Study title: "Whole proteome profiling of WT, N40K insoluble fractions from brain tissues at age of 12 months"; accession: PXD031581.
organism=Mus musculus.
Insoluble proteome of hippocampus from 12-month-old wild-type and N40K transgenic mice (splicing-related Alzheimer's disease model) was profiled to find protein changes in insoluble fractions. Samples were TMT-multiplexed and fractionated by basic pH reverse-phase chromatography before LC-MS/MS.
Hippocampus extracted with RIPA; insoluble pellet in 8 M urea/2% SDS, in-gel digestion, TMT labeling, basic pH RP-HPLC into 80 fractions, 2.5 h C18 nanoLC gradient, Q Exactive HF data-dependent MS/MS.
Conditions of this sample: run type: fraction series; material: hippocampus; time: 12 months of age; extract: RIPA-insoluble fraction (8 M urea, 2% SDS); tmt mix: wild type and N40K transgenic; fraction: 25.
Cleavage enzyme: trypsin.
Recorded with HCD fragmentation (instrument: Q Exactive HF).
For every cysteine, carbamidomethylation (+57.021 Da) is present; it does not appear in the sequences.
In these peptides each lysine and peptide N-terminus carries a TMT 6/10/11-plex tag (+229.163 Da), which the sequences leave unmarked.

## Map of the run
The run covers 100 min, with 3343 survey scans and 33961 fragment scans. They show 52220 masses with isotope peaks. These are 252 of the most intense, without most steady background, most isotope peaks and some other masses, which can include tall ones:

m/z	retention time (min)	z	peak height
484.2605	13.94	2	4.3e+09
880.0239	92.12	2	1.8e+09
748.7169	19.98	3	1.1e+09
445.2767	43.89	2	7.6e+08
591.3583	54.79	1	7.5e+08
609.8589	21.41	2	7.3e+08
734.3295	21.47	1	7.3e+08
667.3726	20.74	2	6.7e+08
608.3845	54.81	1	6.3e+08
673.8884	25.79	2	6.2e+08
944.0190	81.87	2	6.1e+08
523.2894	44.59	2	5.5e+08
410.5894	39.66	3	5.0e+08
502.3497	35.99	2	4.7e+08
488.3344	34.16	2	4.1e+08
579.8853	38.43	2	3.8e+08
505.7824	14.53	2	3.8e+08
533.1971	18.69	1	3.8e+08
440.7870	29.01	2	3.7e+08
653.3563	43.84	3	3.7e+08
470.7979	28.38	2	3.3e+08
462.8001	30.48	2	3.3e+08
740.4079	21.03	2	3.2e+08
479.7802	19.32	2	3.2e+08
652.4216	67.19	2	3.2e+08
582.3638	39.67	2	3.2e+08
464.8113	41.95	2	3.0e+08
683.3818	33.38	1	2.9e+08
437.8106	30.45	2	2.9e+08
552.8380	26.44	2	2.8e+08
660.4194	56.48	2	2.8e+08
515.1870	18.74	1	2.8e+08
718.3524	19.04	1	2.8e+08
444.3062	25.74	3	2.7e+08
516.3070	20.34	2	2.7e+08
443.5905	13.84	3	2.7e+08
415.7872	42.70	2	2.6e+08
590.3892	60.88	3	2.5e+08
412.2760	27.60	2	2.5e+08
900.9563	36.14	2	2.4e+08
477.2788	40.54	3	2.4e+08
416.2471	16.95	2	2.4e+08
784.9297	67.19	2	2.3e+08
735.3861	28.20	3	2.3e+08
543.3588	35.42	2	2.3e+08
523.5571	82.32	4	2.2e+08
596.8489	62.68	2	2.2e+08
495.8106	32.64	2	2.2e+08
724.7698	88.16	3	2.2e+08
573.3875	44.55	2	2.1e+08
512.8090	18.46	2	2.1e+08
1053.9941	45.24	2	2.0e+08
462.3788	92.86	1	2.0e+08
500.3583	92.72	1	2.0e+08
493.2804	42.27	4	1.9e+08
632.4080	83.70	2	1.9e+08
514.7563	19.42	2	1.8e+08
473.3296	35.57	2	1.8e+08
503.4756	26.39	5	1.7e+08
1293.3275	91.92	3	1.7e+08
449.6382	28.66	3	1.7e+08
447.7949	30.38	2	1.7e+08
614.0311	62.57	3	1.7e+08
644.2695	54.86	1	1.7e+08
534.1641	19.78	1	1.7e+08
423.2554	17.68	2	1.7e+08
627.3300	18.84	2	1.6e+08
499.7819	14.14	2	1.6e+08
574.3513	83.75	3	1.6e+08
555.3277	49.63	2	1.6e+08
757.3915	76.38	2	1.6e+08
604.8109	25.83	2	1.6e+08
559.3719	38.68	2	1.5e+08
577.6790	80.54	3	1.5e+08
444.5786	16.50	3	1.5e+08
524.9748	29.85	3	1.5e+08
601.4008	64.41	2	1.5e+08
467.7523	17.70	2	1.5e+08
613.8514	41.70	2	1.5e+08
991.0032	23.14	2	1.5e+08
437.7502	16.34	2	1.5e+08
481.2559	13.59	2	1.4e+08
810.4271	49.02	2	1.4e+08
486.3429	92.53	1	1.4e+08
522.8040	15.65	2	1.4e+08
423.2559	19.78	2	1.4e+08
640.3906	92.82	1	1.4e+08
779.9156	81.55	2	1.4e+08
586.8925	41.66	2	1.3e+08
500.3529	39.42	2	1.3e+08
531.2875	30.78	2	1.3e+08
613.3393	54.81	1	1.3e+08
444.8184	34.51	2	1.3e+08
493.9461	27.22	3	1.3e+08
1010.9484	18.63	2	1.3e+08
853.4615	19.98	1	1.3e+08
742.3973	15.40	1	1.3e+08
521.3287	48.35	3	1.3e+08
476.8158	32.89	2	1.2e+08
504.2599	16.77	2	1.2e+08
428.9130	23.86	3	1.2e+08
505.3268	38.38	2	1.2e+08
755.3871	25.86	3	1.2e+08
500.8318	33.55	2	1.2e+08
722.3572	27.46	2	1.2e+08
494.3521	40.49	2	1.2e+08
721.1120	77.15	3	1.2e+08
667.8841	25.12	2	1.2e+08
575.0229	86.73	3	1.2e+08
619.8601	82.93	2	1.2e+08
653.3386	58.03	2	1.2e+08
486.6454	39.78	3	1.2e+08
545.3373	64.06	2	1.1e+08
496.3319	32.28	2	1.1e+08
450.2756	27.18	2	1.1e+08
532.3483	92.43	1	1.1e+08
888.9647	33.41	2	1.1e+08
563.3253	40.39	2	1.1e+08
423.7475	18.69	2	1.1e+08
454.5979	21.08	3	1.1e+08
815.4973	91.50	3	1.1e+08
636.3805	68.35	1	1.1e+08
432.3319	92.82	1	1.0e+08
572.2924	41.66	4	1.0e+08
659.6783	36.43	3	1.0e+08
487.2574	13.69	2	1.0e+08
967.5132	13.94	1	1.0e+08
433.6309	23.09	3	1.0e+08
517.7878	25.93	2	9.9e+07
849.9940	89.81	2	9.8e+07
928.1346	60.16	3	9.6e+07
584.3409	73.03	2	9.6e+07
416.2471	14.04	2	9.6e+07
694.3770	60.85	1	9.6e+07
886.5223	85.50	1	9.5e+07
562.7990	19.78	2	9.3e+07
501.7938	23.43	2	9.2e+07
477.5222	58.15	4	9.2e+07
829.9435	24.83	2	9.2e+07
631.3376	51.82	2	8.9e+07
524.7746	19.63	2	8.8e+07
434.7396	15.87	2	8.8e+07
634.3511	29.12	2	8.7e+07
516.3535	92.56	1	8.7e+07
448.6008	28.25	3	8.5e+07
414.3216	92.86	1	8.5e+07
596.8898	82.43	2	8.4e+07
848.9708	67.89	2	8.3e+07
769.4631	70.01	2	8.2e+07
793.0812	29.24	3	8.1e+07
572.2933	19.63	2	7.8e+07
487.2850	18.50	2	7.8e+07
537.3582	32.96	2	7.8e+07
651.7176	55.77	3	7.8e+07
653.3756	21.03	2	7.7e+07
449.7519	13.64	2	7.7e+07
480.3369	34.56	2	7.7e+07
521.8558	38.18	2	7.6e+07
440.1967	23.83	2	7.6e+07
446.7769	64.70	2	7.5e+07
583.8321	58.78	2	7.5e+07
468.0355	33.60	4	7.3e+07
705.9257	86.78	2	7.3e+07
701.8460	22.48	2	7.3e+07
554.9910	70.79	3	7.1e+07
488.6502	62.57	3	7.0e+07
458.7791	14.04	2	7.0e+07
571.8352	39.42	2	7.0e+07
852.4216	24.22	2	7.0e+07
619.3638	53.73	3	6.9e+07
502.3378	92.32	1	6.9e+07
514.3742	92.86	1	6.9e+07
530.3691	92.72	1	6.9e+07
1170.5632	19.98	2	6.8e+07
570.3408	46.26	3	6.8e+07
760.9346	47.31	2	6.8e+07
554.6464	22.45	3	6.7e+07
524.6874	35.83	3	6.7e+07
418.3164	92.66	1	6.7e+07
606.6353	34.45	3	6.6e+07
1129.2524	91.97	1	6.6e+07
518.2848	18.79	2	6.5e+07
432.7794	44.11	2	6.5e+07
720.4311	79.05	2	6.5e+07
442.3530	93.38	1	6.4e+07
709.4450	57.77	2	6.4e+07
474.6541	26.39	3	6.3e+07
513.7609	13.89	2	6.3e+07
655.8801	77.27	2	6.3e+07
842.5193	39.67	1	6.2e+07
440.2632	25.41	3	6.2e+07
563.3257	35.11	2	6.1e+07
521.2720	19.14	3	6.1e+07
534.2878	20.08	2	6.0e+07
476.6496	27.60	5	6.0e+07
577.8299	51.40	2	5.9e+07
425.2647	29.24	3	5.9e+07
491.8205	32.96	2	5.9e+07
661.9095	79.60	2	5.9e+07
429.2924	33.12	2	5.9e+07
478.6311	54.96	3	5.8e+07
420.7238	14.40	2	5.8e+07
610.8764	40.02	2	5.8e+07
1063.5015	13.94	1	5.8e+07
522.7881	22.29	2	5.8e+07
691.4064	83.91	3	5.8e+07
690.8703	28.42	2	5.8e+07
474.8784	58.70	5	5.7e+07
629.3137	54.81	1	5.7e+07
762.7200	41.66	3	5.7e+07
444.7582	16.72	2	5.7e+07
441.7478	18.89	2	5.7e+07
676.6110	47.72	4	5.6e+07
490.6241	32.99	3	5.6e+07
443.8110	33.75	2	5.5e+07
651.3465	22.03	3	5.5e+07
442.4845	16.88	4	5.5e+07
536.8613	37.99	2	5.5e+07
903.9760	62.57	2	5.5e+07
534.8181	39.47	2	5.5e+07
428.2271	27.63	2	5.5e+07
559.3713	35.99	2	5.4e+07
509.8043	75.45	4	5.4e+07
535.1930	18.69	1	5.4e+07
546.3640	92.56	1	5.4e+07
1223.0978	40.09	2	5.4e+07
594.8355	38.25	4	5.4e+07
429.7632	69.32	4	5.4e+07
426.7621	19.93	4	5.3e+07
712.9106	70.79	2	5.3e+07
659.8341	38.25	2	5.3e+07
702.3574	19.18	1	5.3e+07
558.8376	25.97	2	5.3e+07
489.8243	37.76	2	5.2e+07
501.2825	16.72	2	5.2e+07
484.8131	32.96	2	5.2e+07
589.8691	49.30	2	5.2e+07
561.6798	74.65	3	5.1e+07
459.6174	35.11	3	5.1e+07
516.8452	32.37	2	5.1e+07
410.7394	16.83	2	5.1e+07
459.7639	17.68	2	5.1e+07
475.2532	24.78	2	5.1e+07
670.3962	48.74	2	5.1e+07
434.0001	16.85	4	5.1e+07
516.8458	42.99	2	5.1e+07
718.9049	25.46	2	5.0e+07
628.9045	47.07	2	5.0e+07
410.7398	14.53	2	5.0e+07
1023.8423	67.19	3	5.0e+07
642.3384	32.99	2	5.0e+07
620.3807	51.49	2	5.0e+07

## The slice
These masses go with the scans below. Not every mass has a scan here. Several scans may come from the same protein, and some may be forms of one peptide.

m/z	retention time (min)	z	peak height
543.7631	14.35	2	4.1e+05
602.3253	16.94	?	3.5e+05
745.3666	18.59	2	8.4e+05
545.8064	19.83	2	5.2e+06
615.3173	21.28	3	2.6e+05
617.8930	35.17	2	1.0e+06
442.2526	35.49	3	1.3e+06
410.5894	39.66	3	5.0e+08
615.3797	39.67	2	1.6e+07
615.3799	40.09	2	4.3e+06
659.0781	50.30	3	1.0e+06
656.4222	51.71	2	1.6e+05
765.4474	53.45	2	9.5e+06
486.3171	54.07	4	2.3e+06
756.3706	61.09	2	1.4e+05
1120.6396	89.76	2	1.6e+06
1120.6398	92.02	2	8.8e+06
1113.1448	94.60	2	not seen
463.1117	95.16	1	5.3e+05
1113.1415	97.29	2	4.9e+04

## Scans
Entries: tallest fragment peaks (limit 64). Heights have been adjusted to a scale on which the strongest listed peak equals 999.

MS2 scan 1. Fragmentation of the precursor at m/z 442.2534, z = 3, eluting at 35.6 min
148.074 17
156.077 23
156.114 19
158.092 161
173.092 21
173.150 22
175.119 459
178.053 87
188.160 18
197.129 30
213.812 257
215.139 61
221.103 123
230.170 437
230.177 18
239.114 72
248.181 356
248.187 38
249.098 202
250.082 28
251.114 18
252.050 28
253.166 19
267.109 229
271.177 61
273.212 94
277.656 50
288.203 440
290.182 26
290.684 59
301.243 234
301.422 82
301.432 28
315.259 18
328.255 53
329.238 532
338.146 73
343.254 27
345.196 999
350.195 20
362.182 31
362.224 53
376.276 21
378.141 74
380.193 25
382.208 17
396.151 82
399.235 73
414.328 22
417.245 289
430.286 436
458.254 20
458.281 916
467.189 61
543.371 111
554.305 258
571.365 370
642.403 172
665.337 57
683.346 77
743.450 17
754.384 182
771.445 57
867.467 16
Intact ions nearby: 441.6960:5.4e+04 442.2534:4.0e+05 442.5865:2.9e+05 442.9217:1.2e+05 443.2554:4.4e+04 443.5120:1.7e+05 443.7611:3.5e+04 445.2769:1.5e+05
Leading candidate: N(+0.98)IIAEHEIR
Match confidence: 99%
Labelled peaks: 175.119 [y1 +R], 288.203 [y2 +I], 417.245 [y3 +E], 554.305 [y4 +H], 277.656 [y4^2], 683.346 [y5 +E], 754.384 [y6 +A], 867.467 [y7 +I], 345.196 [b1 +N(+0.98)], 458.281 [b2 +I], 571.365 [b3 +I], 642.403 [b4 +A], 771.445 [b5 +E], 158.092 [y1-17], 271.177 [y2-17], 399.235 [y3-18], 665.337 [y5-18], 430.286 [a2], 543.371 [a3], 743.450 [a5], 239.114 [int(EH-28)], 249.098 [int(EH-18)], 267.109 [int(EH)], 338.146 [int(AEH)], 362.182 [int(HEI-18)], 378.141 [int(EHE-18)], 380.193 [int(HEI)], 396.151 [int(EHE)], 467.189 [int(AEHE)], 230.170 [tag ion]

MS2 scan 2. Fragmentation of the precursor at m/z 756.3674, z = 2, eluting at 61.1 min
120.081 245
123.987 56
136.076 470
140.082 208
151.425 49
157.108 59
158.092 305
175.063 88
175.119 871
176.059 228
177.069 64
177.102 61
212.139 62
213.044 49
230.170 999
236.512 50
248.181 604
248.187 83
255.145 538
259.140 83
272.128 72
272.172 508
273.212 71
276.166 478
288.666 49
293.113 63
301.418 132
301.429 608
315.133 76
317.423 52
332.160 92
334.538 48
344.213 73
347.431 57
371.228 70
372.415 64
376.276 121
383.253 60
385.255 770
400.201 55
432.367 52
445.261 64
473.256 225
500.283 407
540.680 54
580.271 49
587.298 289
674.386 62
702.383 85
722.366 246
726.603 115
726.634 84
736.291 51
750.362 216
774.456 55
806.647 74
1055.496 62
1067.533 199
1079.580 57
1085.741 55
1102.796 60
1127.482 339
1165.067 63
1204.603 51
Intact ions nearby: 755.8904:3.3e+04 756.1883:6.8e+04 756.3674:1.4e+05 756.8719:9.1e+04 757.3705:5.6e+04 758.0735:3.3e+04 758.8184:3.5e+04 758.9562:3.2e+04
Leading candidate: NENYFDDIPR
Match confidence: 90%
Labelled peaks: 175.119 [y1 +R], 272.172 [y2 +P], 385.255 [y3 +I], 500.283 [y4 +D], 344.213 [b1 +N], 473.256 [b2 +E], 587.298 [b3 +N], 750.362 [b4 +Y], 1127.482 [b7 +FDD], 157.108 [y1-18], 158.092 [y1-17], 255.145 [y2-17], 445.261 [a2], 722.366 [a4], 120.081 [imm. F], 136.076 [imm. Y], 230.170 [tag ion]

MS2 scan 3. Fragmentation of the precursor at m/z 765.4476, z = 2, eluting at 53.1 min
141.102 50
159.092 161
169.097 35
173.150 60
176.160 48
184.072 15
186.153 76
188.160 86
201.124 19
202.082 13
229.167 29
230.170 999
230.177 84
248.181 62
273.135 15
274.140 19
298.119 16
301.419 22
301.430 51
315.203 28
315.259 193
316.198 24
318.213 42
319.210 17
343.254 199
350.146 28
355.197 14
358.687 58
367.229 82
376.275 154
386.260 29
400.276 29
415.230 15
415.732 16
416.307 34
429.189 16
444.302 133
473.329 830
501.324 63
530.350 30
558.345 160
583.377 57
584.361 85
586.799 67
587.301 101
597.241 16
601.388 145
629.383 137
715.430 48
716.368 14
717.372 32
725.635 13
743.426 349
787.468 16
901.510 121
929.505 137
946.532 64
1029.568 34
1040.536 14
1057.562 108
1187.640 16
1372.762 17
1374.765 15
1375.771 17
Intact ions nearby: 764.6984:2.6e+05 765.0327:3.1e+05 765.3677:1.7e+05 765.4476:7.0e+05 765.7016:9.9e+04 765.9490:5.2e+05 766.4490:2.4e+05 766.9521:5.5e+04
Leading candidate: LTGGANWQPK
Match confidence: 99%
Labelled peaks: 376.275 [y1 +K], 473.329 [y2 +P], 601.388 [y3 +Q], 787.468 [y4 +W], 901.510 [y5 +N], 1029.568 [y7 +GA], 1187.640 [y9 +TG], 343.254 [b1 +L], 444.302 [b2 +T], 501.324 [b3 +G], 558.345 [b4 +G], 629.383 [b5 +A], 743.426 [b6 +N], 929.505 [b7 +W], 1057.562 [b8 +Q], 583.377 [y3-18], 584.361 [y3-17], 1040.536 [b8-17], 315.259 [a1], 416.307 [a2], 530.350 [a4], 715.430 [a6], 429.189 [int(NWQ)], 159.092 [imm. W], 230.170 [tag ion]

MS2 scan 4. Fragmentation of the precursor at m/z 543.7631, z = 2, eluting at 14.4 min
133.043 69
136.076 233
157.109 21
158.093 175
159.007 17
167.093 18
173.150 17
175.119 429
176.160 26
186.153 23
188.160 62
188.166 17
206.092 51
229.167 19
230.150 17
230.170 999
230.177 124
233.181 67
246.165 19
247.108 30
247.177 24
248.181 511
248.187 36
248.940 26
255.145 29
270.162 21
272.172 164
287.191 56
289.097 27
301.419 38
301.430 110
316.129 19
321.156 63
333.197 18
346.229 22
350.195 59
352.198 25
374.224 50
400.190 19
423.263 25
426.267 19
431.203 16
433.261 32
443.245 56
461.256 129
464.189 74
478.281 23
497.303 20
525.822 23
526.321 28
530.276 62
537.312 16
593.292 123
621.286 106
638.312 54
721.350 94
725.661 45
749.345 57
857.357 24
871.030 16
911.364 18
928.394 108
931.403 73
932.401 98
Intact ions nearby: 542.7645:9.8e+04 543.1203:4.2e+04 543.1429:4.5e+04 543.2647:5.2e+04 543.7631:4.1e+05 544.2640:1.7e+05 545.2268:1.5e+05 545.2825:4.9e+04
Leading candidate: GSSCQYR
Match confidence: 98%
Labelled peaks: 175.119 [y1 +R], 287.191 [b1 +G], 374.224 [b2 +S], 461.256 [b3 +S], 621.286 [b4 +C], 749.345 [b5 +Q], 157.109 [y1-18], 158.093 [y1-17], 321.156 [y2-17], 443.245 [b3-18], 346.229 [a2], 433.261 [a3], 593.292 [a4], 721.350 [a5], 133.043 [imm. C(cam)], 136.076 [imm. Y], 230.170 [tag ion]

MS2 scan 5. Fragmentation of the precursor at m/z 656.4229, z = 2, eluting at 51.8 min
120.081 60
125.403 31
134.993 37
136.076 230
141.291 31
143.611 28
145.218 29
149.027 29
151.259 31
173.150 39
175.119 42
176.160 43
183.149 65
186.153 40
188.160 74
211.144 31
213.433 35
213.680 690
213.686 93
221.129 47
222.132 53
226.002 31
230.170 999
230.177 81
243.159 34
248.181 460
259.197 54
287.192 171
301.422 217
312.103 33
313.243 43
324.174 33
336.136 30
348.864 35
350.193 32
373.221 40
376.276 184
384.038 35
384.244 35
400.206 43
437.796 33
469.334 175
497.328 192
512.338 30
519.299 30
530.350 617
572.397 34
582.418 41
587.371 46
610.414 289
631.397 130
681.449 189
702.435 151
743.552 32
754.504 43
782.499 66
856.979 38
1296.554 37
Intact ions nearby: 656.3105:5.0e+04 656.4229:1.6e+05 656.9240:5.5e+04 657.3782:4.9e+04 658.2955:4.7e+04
Leading candidate: GPILATPGK
Match confidence: 99%
Labelled peaks: 376.276 [y1 +K], 530.350 [y3 +PG], 631.397 [y4 +T], 702.435 [y5 +A], 287.192 [b1 +G], 384.244 [b2 +P], 497.328 [b3 +I], 610.414 [b4 +L], 681.449 [b5 +A], 782.499 [b6 +T], 512.338 [y3-18], 259.197 [a1], 469.334 [a3], 582.418 [a4], 754.504 [a6], 230.170 [tag ion]

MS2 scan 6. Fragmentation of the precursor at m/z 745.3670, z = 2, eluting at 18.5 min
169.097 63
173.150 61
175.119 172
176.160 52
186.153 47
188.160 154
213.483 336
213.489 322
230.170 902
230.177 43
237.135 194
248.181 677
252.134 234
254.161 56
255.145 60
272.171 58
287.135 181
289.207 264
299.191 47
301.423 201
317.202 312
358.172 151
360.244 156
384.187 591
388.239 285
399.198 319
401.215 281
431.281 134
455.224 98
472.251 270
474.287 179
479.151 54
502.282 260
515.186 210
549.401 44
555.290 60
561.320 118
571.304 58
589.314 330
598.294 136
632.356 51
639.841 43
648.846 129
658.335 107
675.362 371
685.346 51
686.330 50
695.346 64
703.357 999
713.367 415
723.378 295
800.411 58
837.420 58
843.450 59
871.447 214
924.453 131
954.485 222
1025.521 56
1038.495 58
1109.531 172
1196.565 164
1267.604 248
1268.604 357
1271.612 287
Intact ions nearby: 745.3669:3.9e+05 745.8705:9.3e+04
Leading candidate: SANSNPAM(+15.99)APRE
Match confidence: 98%
Labelled peaks: 401.215 [y3 +PRE], 472.251 [y4 +A], 317.202 [b1 +S], 388.239 [b2 +A], 502.282 [b3 +N], 589.314 [b4 +S], 703.357 [b5 +N], 800.411 [b6 +P], 871.447 [b7 +A], 287.135 [y2-17], 384.187 [y3-17], 455.224 [y4-17], 555.290 [y5-64], 723.378 [y7-64], 837.420 [y8-64], 924.453 [y9-64], 1038.495 [y10-64], 1109.531 [y11-64], 571.304 [b4-18], 685.346 [b5-18], 686.330 [b5-17], 954.485 [b8-64], 1025.521 [b9-64], 289.207 [a1], 360.244 [a2], 474.287 [a3], 561.320 [a4], 675.362 [a5], 843.450 [a7], 713.367 [precursor-64^2], 230.170 [tag ion]

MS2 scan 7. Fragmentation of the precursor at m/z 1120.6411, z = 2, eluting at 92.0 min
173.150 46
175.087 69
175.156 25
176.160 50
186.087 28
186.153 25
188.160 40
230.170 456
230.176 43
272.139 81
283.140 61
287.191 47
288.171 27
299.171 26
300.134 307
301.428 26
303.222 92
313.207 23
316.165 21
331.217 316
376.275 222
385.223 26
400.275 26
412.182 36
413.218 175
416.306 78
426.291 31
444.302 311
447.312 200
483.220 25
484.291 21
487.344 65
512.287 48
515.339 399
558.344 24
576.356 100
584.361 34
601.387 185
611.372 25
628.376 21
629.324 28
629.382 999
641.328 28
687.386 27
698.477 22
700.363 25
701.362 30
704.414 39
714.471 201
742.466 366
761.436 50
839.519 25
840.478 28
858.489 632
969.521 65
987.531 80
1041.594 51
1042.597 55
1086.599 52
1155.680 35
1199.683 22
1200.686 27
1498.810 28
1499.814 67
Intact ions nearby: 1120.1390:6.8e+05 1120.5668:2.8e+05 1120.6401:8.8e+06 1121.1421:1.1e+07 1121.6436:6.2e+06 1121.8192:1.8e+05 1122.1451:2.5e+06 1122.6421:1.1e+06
Leading candidate: TLANLPW(+15.99)IVEPGQEAK
Match confidence: 70%
Labelled peaks: 376.275 [y1 +K], 447.312 [y2 +A], 576.356 [y3 +E], 704.414 [y4 +Q], 761.436 [y5 +G], 858.489 [y6 +P], 987.531 [y7 +E], 1086.599 [y8 +V], 1199.683 [y9 +I], 1498.810 [y11 +PW(+15.99)], 331.217 [b1 +T], 444.302 [b2 +L], 515.339 [b3 +A], 629.382 [b4 +N], 742.466 [b5 +L], 839.519 [b6 +P], 1041.594 [b7 +W(+15.99)], 558.344 [y3-18], 687.386 [y4-17], 840.478 [y6-18], 969.521 [y7-18], 426.291 [b2-18], 611.372 [b4-18], 303.222 [a1], 416.306 [a2], 487.344 [a3], 601.387 [a4], 714.471 [a5], 186.087 [int(AN)], 272.139 [int(PW(+15.99)-28)], 283.140 [int(PGQ)], 288.171 [int(W(+15.99)I-28)], 299.171 [int(LAN)], 300.134 [int(PW(+15.99))], 316.165 [int(W(+15.99)I)], 412.182 [int(EPGQ)], 413.218 [int(LPW(+15.99))], 483.220 [int(PGQEA)], 512.287 [int(PW(+15.99)IV)], 641.328 [int(PW(+15.99)IVE)], 230.170 [tag ion], 1042.597 [b7 iso1], 1200.686 [y9 iso1]

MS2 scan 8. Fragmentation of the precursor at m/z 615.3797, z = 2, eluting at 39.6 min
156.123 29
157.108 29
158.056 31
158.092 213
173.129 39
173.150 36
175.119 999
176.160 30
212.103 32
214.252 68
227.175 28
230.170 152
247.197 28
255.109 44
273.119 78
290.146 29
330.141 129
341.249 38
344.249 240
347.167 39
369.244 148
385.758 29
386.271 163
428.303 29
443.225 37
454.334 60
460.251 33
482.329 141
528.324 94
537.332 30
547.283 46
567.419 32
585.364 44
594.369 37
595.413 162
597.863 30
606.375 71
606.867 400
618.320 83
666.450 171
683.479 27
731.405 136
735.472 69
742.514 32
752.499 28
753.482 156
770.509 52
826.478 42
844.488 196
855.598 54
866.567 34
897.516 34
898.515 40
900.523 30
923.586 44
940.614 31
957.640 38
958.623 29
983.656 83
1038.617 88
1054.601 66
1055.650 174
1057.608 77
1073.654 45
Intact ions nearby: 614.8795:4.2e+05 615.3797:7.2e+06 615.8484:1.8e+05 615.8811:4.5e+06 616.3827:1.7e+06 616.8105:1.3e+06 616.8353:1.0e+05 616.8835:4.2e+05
Leading candidate: RILASLGDR
Match confidence: 99%
Labelled peaks: 175.119 [y1 +R], 290.146 [y2 +D], 347.167 [y3 +G], 460.251 [y4 +L], 547.283 [y5 +S], 618.320 [y6 +A], 731.405 [y7 +L], 844.488 [y8 +I], 386.271 [b1 +R], 683.479 [b4 +ILA], 770.509 [b5 +S], 385.758 [b5^2], 940.614 [b7 +LG], 1055.650 [b8 +D], 528.324 [b8^2], 157.108 [y1-18], 158.092 [y1-17], 273.119 [y2-17], 330.141 [y3-17], 443.225 [y4-17], 826.478 [y8-18], 482.329 [b2-17], 595.413 [b3-17], 666.450 [b4-17], 752.499 [b5-18], 753.482 [b5-17], 866.567 [b6-17], 923.586 [b7-17], 1038.617 [b8-17], 742.514 [a5], 606.375 [precursor-18^2], 606.867 [precursor-17^2], 227.175 [int(IL)], 230.170 [tag ion]

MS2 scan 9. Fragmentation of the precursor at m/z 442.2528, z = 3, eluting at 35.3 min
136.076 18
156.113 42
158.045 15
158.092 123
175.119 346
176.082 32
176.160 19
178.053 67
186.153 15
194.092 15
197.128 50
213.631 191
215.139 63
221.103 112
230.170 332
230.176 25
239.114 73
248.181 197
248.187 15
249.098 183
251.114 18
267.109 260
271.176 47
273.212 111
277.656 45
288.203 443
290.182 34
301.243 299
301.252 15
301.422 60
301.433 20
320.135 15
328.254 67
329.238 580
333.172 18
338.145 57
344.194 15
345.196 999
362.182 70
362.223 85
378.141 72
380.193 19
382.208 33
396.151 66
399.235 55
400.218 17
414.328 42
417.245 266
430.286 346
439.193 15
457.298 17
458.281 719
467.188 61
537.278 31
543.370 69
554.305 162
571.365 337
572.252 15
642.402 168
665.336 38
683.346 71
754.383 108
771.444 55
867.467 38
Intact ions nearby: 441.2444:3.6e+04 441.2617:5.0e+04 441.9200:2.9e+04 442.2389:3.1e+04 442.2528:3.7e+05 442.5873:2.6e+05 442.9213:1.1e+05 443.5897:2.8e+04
The same precursor as scan 1 and at about the same time. The peaks in common include that scan's y1, y2, y3, y4, y4^2, y5, y6 and y7.
Leading candidate: N(+0.98)IIAEHEIR
Match confidence: 99%
Labelled peaks: 175.119 [y1 +R], 288.203 [y2 +I], 417.245 [y3 +E], 554.305 [y4 +H], 277.656 [y4^2], 683.346 [y5 +E], 754.383 [y6 +A], 867.467 [y7 +I], 345.196 [b1 +N(+0.98)], 458.281 [b2 +I], 571.365 [b3 +I], 642.402 [b4 +A], 771.444 [b5 +E], 158.092 [y1-17], 271.176 [y2-17], 399.235 [y3-18], 400.218 [y3-17], 537.278 [y4-17], 665.336 [y5-18], 333.172 [y5-18^2], 430.286 [a2], 543.370 [a3], 239.114 [int(EH-28)], 249.098 [int(EH-18)], 267.109 [int(EH)], 320.135 [int(AEH-18)], 338.145 [int(AEH)], 362.182 [int(HEI-18)], 378.141 [int(EHE-18)], 380.193 [int(HEI)], 396.151 [int(EHE)], 467.188 [int(AEHE)], 230.170 [tag ion]

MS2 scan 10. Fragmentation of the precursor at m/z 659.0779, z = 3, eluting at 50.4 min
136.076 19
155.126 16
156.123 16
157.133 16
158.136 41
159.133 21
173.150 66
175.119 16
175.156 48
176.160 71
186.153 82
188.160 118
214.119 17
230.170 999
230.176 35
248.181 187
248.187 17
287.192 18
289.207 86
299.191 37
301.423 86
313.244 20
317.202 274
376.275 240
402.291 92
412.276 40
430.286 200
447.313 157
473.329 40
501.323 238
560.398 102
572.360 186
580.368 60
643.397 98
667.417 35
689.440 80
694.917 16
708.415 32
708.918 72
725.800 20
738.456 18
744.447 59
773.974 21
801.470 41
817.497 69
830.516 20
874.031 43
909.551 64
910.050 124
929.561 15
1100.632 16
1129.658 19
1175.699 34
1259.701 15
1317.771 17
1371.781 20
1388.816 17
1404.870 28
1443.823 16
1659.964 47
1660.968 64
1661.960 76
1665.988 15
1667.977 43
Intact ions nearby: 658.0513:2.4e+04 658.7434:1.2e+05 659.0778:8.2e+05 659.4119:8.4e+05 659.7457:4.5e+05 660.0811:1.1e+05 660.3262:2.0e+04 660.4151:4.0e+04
Leading candidate: SLAAATGKQELAK
Match confidence: 99%
Labelled peaks: 376.275 [y1 +K], 447.313 [y2 +A], 560.398 [y3 +L], 689.440 [y4 +E], 817.497 [y5 +Q], 317.202 [b1 +S], 430.286 [b2 +L], 501.323 [b3 +A], 572.360 [b4 +A], 643.397 [b5 +A], 744.447 [b6 +T], 801.470 [b7 +G], 708.415 [b10^2 +KQE], 412.276 [b2-18], 289.207 [a1], 402.291 [a2], 473.329 [a3], 214.119 [int(AAA)], 230.170 [tag ion]

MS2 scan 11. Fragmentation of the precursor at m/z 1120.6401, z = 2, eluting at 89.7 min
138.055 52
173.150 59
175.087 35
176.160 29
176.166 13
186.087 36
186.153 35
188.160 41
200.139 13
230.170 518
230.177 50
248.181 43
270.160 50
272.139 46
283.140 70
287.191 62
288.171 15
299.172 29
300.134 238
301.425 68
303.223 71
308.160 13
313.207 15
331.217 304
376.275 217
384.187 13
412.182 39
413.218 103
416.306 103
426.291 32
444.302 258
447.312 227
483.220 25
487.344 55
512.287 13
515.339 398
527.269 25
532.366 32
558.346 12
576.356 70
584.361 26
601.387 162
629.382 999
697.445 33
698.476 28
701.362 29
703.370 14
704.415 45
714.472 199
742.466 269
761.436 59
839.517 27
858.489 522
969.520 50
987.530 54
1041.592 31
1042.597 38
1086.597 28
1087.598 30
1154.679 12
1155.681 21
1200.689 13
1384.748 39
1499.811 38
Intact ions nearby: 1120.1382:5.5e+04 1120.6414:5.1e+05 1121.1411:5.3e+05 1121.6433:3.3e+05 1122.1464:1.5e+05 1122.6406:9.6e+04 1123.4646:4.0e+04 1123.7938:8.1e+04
Leading candidate: TLANLPW(+15.99)IVEPGQEAK
Match confidence: 70%
Labelled peaks: 376.275 [y1 +K], 447.312 [y2 +A], 576.356 [y3 +E], 704.415 [y4 +Q], 761.436 [y5 +G], 858.489 [y6 +P], 987.530 [y7 +E], 1086.597 [y8 +V], 331.217 [b1 +T], 444.302 [b2 +L], 515.339 [b3 +A], 629.382 [b4 +N], 742.466 [b5 +L], 839.517 [b6 +P], 1041.592 [b7 +W(+15.99)], 1154.679 [b8 +I], 558.346 [y3-18], 969.520 [y7-18], 426.291 [b2-18], 303.223 [a1], 416.306 [a2], 487.344 [a3], 601.387 [a4], 714.472 [a5], 186.087 [int(AN)], 272.139 [int(PW(+15.99)-28)], 283.140 [int(PGQ)], 299.172 [int(LAN)], 300.134 [int(PW(+15.99))], 412.182 [int(EPGQ)], 413.218 [int(LPW(+15.99))], 483.220 [int(PGQEA)], 512.287 [int(PW(+15.99)IV)], 230.170 [tag ion], 1042.597 [b7 iso1], 1087.598 [y8 iso1]

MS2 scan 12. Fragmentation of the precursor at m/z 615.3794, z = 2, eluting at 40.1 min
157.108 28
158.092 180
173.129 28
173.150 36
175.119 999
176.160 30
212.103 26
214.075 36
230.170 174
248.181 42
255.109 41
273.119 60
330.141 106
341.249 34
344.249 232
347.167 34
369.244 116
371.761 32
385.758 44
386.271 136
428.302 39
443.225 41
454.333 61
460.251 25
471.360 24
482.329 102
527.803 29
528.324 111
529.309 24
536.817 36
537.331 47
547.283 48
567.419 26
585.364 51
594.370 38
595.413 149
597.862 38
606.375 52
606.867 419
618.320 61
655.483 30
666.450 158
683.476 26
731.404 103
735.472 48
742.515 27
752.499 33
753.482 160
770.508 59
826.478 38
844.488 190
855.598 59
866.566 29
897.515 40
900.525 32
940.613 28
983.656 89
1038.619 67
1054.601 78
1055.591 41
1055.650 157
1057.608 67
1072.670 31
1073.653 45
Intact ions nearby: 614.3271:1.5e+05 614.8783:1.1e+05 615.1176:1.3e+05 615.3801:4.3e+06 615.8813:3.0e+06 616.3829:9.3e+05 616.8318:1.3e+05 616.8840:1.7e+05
Same precursor as scan 8. Recurring here: scan 8's b8^2, y1, y3, y4, y5, y6, y7 and y8.
Leading candidate: RILASLGDR
Match confidence: 99%
Labelled peaks: 175.119 [y1 +R], 347.167 [y3 +GD], 460.251 [y4 +L], 547.283 [y5 +S], 618.320 [y6 +A], 731.404 [y7 +L], 844.488 [y8 +I], 386.271 [b1 +R], 683.476 [b4 +ILA], 770.508 [b5 +S], 385.758 [b5^2], 940.613 [b7 +LG], 1055.650 [b8 +D], 528.324 [b8^2], 157.108 [y1-18], 158.092 [y1-17], 273.119 [y2-17], 330.141 [y3-17], 443.225 [y4-17], 826.478 [y8-18], 482.329 [b2-17], 595.413 [b3-17], 666.450 [b4-17], 752.499 [b5-18], 753.482 [b5-17], 866.566 [b6-17], 1038.619 [b8-17], 471.360 [a2], 655.483 [a4], 742.515 [a5], 606.375 [precursor-18^2], 606.867 [precursor-17^2], 230.170 [tag ion]

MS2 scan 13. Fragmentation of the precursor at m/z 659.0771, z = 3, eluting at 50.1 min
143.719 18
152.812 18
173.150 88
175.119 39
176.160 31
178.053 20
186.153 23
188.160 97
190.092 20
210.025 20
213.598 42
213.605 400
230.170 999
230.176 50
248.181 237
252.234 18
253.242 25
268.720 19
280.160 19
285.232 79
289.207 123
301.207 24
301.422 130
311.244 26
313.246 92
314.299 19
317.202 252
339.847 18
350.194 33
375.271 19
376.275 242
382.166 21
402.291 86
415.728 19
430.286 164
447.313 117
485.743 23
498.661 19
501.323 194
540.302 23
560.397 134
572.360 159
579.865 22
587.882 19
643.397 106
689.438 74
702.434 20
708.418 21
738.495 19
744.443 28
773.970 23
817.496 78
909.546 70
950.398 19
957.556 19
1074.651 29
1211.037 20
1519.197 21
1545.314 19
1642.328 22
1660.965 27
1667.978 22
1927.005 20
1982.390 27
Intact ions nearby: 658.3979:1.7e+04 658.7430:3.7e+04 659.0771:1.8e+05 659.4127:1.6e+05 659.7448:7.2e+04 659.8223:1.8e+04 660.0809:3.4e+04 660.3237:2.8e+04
Same precursor as scan 10 and at about the same time. Shared peaks include scan 10's b5, b6, b10^2, y1, y2, y3, y4 and y5.
Leading candidate: SLAAATGKQELAK
Match confidence: 99%
Labelled peaks: 376.275 [y1 +K], 447.313 [y2 +A], 560.397 [y3 +L], 689.438 [y4 +E], 817.496 [y5 +Q], 587.882 [y6^2 +K], 702.434 [y9^2 +ATG], 317.202 [b1 +S], 430.286 [b2 +L], 501.323 [b3 +A], 572.360 [b4 +A], 643.397 [b5 +A], 744.443 [b6 +T], 579.865 [b8^2 +GK], 708.418 [b10^2 +QE], 289.207 [a1], 402.291 [a2], 230.170 [tag ion]

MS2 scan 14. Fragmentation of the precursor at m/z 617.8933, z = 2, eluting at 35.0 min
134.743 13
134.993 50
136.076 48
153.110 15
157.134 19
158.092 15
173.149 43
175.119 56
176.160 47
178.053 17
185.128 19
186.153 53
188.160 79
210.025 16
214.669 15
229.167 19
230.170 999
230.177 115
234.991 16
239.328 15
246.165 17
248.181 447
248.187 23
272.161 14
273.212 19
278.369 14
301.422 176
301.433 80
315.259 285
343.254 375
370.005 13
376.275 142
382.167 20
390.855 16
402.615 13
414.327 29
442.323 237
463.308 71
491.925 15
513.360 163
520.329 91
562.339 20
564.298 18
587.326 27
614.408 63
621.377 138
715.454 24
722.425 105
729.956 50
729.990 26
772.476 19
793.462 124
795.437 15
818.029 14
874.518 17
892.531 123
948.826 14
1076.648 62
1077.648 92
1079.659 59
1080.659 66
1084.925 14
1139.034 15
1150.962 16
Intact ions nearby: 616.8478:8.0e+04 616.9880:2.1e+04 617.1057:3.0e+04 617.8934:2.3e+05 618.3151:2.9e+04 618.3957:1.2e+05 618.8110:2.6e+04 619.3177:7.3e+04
Leading candidate: LVATTGSK
Match confidence: 99%
Labelled peaks: 376.275 [y1 +K], 463.308 [y2 +S], 520.329 [y3 +G], 621.377 [y4 +T], 722.425 [y5 +T], 793.462 [y6 +A], 892.531 [y7 +V], 343.254 [b1 +L], 442.323 [b2 +V], 513.360 [b3 +A], 614.408 [b4 +T], 715.454 [b5 +T], 772.476 [b6 +G], 874.518 [y7-18], 315.259 [a1], 414.327 [a2], 272.161 [int(VAT)], 230.170 [tag ion]

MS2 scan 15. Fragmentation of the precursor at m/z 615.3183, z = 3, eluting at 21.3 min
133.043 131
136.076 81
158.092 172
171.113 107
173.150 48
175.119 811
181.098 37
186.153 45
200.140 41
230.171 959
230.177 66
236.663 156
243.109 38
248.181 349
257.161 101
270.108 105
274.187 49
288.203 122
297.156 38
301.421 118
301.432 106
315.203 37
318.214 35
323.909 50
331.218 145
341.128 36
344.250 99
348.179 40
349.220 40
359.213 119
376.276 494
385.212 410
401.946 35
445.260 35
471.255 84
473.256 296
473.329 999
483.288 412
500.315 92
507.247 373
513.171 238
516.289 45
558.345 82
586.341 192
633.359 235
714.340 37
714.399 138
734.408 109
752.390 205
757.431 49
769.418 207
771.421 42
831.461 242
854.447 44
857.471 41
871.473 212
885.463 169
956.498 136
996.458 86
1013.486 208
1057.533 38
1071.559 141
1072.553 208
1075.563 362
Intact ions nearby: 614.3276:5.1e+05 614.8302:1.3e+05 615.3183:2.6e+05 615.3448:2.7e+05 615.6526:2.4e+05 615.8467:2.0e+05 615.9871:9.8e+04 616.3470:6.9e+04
Leading candidate: RNPGDEDPTCPK
Match confidence: 99%
Labelled peaks: 376.276 [y1 +K], 473.329 [y2 +P], 633.359 [y3 +C], 734.408 [y4 +T], 831.461 [y5 +P], 500.315 [b2 +RN], 769.418 [b5 +PGD], 385.212 [b5^2], 1013.486 [b7 +ED], 507.247 [b7^2], 483.288 [b2-17], 752.390 [b5-17], 996.458 [b7-17], 270.108 [int(PGD)], 133.043 [imm. C(cam)], 230.171 [tag ion]

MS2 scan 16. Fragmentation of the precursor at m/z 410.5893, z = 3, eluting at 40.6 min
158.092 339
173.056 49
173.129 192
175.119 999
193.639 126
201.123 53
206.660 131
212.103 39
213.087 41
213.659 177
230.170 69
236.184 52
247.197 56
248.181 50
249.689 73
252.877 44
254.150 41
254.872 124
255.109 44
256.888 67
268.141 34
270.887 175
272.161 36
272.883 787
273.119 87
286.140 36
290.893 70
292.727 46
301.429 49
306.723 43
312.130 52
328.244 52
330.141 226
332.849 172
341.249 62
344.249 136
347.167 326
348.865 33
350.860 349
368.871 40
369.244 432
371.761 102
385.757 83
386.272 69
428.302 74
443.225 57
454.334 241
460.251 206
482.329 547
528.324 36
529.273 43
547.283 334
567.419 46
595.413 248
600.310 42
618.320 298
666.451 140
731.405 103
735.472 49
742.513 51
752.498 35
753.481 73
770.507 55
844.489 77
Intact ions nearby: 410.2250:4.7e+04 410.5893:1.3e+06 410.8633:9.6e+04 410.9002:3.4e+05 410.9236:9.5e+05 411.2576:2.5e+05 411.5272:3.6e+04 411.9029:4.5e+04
Same neutral mass as scan 8, in a different charge state. Recurring here: that scan's b8^2, y1, y3, y4, y5, y6, y7 and y8.
Leading candidate: RILASLGDR
Match confidence: 99%
Labelled peaks: 175.119 [y1 +R], 347.167 [y3 +GD], 460.251 [y4 +L], 547.283 [y5 +S], 618.320 [y6 +A], 731.405 [y7 +L], 844.489 [y8 +I], 386.272 [b1 +R], 193.639 [b1^2], 306.723 [b3^2 +IL], 770.507 [b5 +AS], 385.757 [b5^2], 528.324 [b8^2 +LGD], 158.092 [y1-17], 273.119 [y2-17], 330.141 [y3-17], 443.225 [y4-17], 529.273 [y5-18], 600.310 [y6-18], 482.329 [b2-17], 595.413 [b3-17], 666.451 [b4-17], 752.498 [b5-18], 753.481 [b5-17], 742.513 [a5], 173.056 [int(GD)], 173.129 [int(SL-28)], 201.123 [int(SL)], 254.150 [int(LAS-18)], 272.161 [int(LAS)], 286.140 [int(LGD)], 230.170 [tag ion]

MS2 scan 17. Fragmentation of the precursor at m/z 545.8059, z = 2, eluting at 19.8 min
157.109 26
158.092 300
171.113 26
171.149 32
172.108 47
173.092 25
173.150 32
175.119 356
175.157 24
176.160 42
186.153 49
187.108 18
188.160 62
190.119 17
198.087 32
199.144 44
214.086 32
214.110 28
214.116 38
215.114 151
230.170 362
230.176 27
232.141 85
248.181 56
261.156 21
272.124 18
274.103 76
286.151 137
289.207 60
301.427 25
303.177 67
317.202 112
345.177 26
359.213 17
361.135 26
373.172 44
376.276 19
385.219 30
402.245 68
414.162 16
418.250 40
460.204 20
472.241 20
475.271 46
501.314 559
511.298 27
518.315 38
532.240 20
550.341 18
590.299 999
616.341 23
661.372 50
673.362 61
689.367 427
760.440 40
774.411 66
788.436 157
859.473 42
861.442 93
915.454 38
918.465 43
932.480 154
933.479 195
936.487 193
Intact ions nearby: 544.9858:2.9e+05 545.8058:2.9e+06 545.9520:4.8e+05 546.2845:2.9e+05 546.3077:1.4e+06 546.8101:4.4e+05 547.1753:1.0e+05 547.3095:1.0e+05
Leading candidate: STGDVVAGR
Match confidence: 99%
Labelled peaks: 175.119 [y1 +R], 232.141 [y2 +G], 303.177 [y3 +A], 402.245 [y4 +V], 501.314 [y5 +V], 616.341 [y6 +D], 673.362 [y7 +G], 774.411 [y8 +T], 317.202 [b1 +S], 418.250 [b2 +T], 475.271 [b3 +G], 590.299 [b4 +D], 689.367 [b5 +V], 788.436 [b6 +V], 859.473 [b7 +A], 157.109 [y1-18], 158.092 [y1-17], 215.114 [y2-17], 286.151 [y3-17], 385.219 [y4-17], 289.207 [a1], 661.372 [a5], 760.440 [a6], 171.113 [int(VA)], 171.149 [int(VV-28)], 199.144 [int(VV)], 272.124 [int(GDV)], 274.103 [int(TGD)], 373.172 [int(TGDV)], 230.170 [tag ion]

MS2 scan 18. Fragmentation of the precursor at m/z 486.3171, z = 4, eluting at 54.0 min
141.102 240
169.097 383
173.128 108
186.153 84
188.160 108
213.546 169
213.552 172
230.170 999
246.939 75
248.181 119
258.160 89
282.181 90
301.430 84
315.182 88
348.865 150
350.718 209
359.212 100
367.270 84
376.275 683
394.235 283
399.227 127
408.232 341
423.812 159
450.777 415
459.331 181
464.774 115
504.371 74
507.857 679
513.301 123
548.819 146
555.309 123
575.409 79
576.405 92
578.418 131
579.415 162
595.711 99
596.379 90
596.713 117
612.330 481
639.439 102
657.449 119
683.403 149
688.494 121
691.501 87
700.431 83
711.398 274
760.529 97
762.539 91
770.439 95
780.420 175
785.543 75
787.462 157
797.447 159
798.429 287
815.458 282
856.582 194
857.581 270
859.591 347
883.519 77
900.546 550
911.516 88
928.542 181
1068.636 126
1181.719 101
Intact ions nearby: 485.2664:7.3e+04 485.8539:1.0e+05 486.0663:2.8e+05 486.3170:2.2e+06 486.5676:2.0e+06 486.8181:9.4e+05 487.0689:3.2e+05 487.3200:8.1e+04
Leading candidate: ERGGVSLPALKK
Match confidence: 99%
Labelled peaks: 376.275 [y1 +K], 367.270 [y2^2 +K], 423.812 [y3^2 +L], 459.331 [y4^2 +A], 507.857 [y5^2 +P], 657.449 [y8^2 +VSL], 359.212 [b1 +E], 258.160 [b2^2 +R], 315.182 [b4^2 +GG], 815.458 [b6 +VS], 408.232 [b6^2], 928.542 [b7 +L], 464.774 [b7^2], 513.301 [b8^2 +P], 548.819 [b9^2 +A], 555.309 [b3-17], 612.330 [b4-17], 711.398 [b5-17], 797.447 [b6-18], 798.429 [b6-17], 399.227 [b6-18^2], 911.516 [b7-17], 787.462 [a6], 900.546 [a7], 282.181 [int(LPA)], 639.439 [int(PALK)], 230.170 [tag ion]

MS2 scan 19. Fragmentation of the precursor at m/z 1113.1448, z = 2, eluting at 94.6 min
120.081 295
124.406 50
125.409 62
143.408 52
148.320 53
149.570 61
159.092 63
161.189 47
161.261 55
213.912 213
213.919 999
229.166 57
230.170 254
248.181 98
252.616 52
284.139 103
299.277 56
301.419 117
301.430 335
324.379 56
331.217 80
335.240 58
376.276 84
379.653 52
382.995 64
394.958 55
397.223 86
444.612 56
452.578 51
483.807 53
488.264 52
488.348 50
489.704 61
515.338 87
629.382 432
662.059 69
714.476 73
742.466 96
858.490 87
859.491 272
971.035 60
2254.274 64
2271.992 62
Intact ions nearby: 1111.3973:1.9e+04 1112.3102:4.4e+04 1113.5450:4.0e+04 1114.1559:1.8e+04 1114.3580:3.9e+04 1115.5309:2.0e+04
Leading candidate: TLANLPWIVEPGQEAK via the M+1 peak
Match confidence: 85%
Labelled peaks: 376.276 [y1 +K], 858.490 [y6], 331.217 [b1 +T], 515.338 [b3 +LA], 629.382 [b4 +N], 742.466 [b5 +L], 159.092 [imm. W], 230.170 [tag ion], 859.491 [y6 iso1]

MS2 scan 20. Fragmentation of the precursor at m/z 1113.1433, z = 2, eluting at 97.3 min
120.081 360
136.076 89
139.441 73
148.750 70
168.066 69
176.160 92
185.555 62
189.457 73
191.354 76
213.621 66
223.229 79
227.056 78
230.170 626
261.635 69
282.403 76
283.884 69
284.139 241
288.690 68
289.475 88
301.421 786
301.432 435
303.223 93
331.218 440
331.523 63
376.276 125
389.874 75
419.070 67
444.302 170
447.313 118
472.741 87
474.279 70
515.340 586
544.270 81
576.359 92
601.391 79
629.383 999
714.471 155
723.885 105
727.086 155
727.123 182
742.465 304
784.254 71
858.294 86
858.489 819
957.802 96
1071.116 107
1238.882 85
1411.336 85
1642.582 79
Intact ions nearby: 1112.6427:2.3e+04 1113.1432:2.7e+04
Leading candidate: TLANLPWIVEPGQEAK via the M+1 peak
Match confidence: 99%
Labelled peaks: 376.276 [y1 +K], 447.313 [y2 +A], 576.359 [y3 +E], 858.489 [y6 +PGQ], 331.218 [b1 +T], 444.302 [b2 +L], 515.340 [b3 +A], 629.383 [b4 +N], 742.465 [b5 +L], 303.223 [a1], 601.391 [a4], 714.471 [a5], 284.139 [int(PW)], 230.170 [tag ion]

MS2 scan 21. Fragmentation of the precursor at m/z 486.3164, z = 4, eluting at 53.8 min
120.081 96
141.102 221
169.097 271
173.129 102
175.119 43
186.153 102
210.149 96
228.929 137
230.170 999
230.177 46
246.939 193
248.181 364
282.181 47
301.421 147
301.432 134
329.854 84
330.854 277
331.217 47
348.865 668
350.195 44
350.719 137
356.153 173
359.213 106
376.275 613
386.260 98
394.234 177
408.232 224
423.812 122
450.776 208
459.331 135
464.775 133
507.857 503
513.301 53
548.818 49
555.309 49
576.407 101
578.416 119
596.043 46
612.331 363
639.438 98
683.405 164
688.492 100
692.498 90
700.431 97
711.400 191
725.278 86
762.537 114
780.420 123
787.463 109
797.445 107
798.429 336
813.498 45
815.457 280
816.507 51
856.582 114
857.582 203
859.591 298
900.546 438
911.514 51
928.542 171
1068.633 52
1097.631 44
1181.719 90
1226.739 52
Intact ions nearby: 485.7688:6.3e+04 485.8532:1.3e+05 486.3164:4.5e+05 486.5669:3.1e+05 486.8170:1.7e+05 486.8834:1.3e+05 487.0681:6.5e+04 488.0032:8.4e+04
The same precursor as scan 18 and at about the same time. Shared peaks include that scan's b7, b7^2, b8^2, b9^2, y1, y3^2, y4^2 and y5^2.
Leading candidate: ERGGVSLPALKK
Match confidence: 99%
Labelled peaks: 376.275 [y1 +K], 423.812 [y3^2 +LK], 459.331 [y4^2 +A], 507.857 [y5^2 +P], 359.213 [b1 +E], 815.457 [b6], 408.232 [b6^2], 928.542 [b7 +L], 464.775 [b7^2], 513.301 [b8^2 +P], 548.818 [b9^2 +A], 555.309 [b3-17], 612.331 [b4-17], 711.400 [b5-17], 797.445 [b6-18], 798.429 [b6-17], 911.514 [b7-17], 331.217 [a1], 787.463 [a6], 900.546 [a7], 282.181 [int(LPA)], 639.438 [int(PALK)], 230.170 [tag ion]

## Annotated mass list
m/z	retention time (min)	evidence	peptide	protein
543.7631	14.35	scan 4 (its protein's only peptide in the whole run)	GSSCQYR	Adam15 (rests on one peptide)
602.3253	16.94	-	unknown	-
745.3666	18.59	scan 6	SANSNPAM(+15.99)APRE	Sst
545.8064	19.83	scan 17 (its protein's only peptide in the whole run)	STGDVVAGR	Dpp3 (rests on one peptide)
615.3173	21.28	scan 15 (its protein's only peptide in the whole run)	RNPGDEDPTCPK	CIP7 (Q9JM45) (rests on one peptide)
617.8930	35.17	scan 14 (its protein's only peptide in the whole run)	LVATTGSK	Tfb1m (rests on one peptide)
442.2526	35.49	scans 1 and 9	N(+0.98)IIAEHEIR	Anks1b
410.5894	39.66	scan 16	RILASLGDR	Anks1b
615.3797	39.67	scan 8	RILASLGDR	Anks1b
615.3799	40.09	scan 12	RILASLGDR	Anks1b
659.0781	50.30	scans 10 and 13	SLAAATGKQELAK	Sst
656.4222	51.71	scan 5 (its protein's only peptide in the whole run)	GPILATPGK	Tcof1 (rests on one peptide)
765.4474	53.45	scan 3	LTGGANWQPK	Snap91
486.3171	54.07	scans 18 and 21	ERGGVSLPALKK	H1-5
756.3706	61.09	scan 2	NENYFDDIPR	Anks1b
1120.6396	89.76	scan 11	TLANLPW(+15.99)IVEPGQEAK (uncertain)	Anks1b, if the peptide is right
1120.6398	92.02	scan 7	TLANLPW(+15.99)IVEPGQEAK (uncertain)	Anks1b, if the peptide is right
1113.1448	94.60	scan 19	TLANLPWIVEPGQEAK via the M+1 peak	Anks1b
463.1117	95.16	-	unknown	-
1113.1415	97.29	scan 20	TLANLPWIVEPGQEAK via the M+1 peak	Anks1b

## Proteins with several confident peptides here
- Scans 1, 2, 8, 9, 12, 16, 19 and 20: 4 peptides of Ankyrin repeat and sterile alpha motif domain-containing protein 1B (Anks1b, Q8BIZ1). These scans cover residues 937-945, 1003-1012, 1122-1130 and 1232-1247 of its 1259 residues. Scans 7 and 11 may belong here too.
- Scans 6, 10 and 13: 2 peptides of Somatostatin (Sst, P60041). These scans cover residues 38-50 and 89-100 of its 116 residues.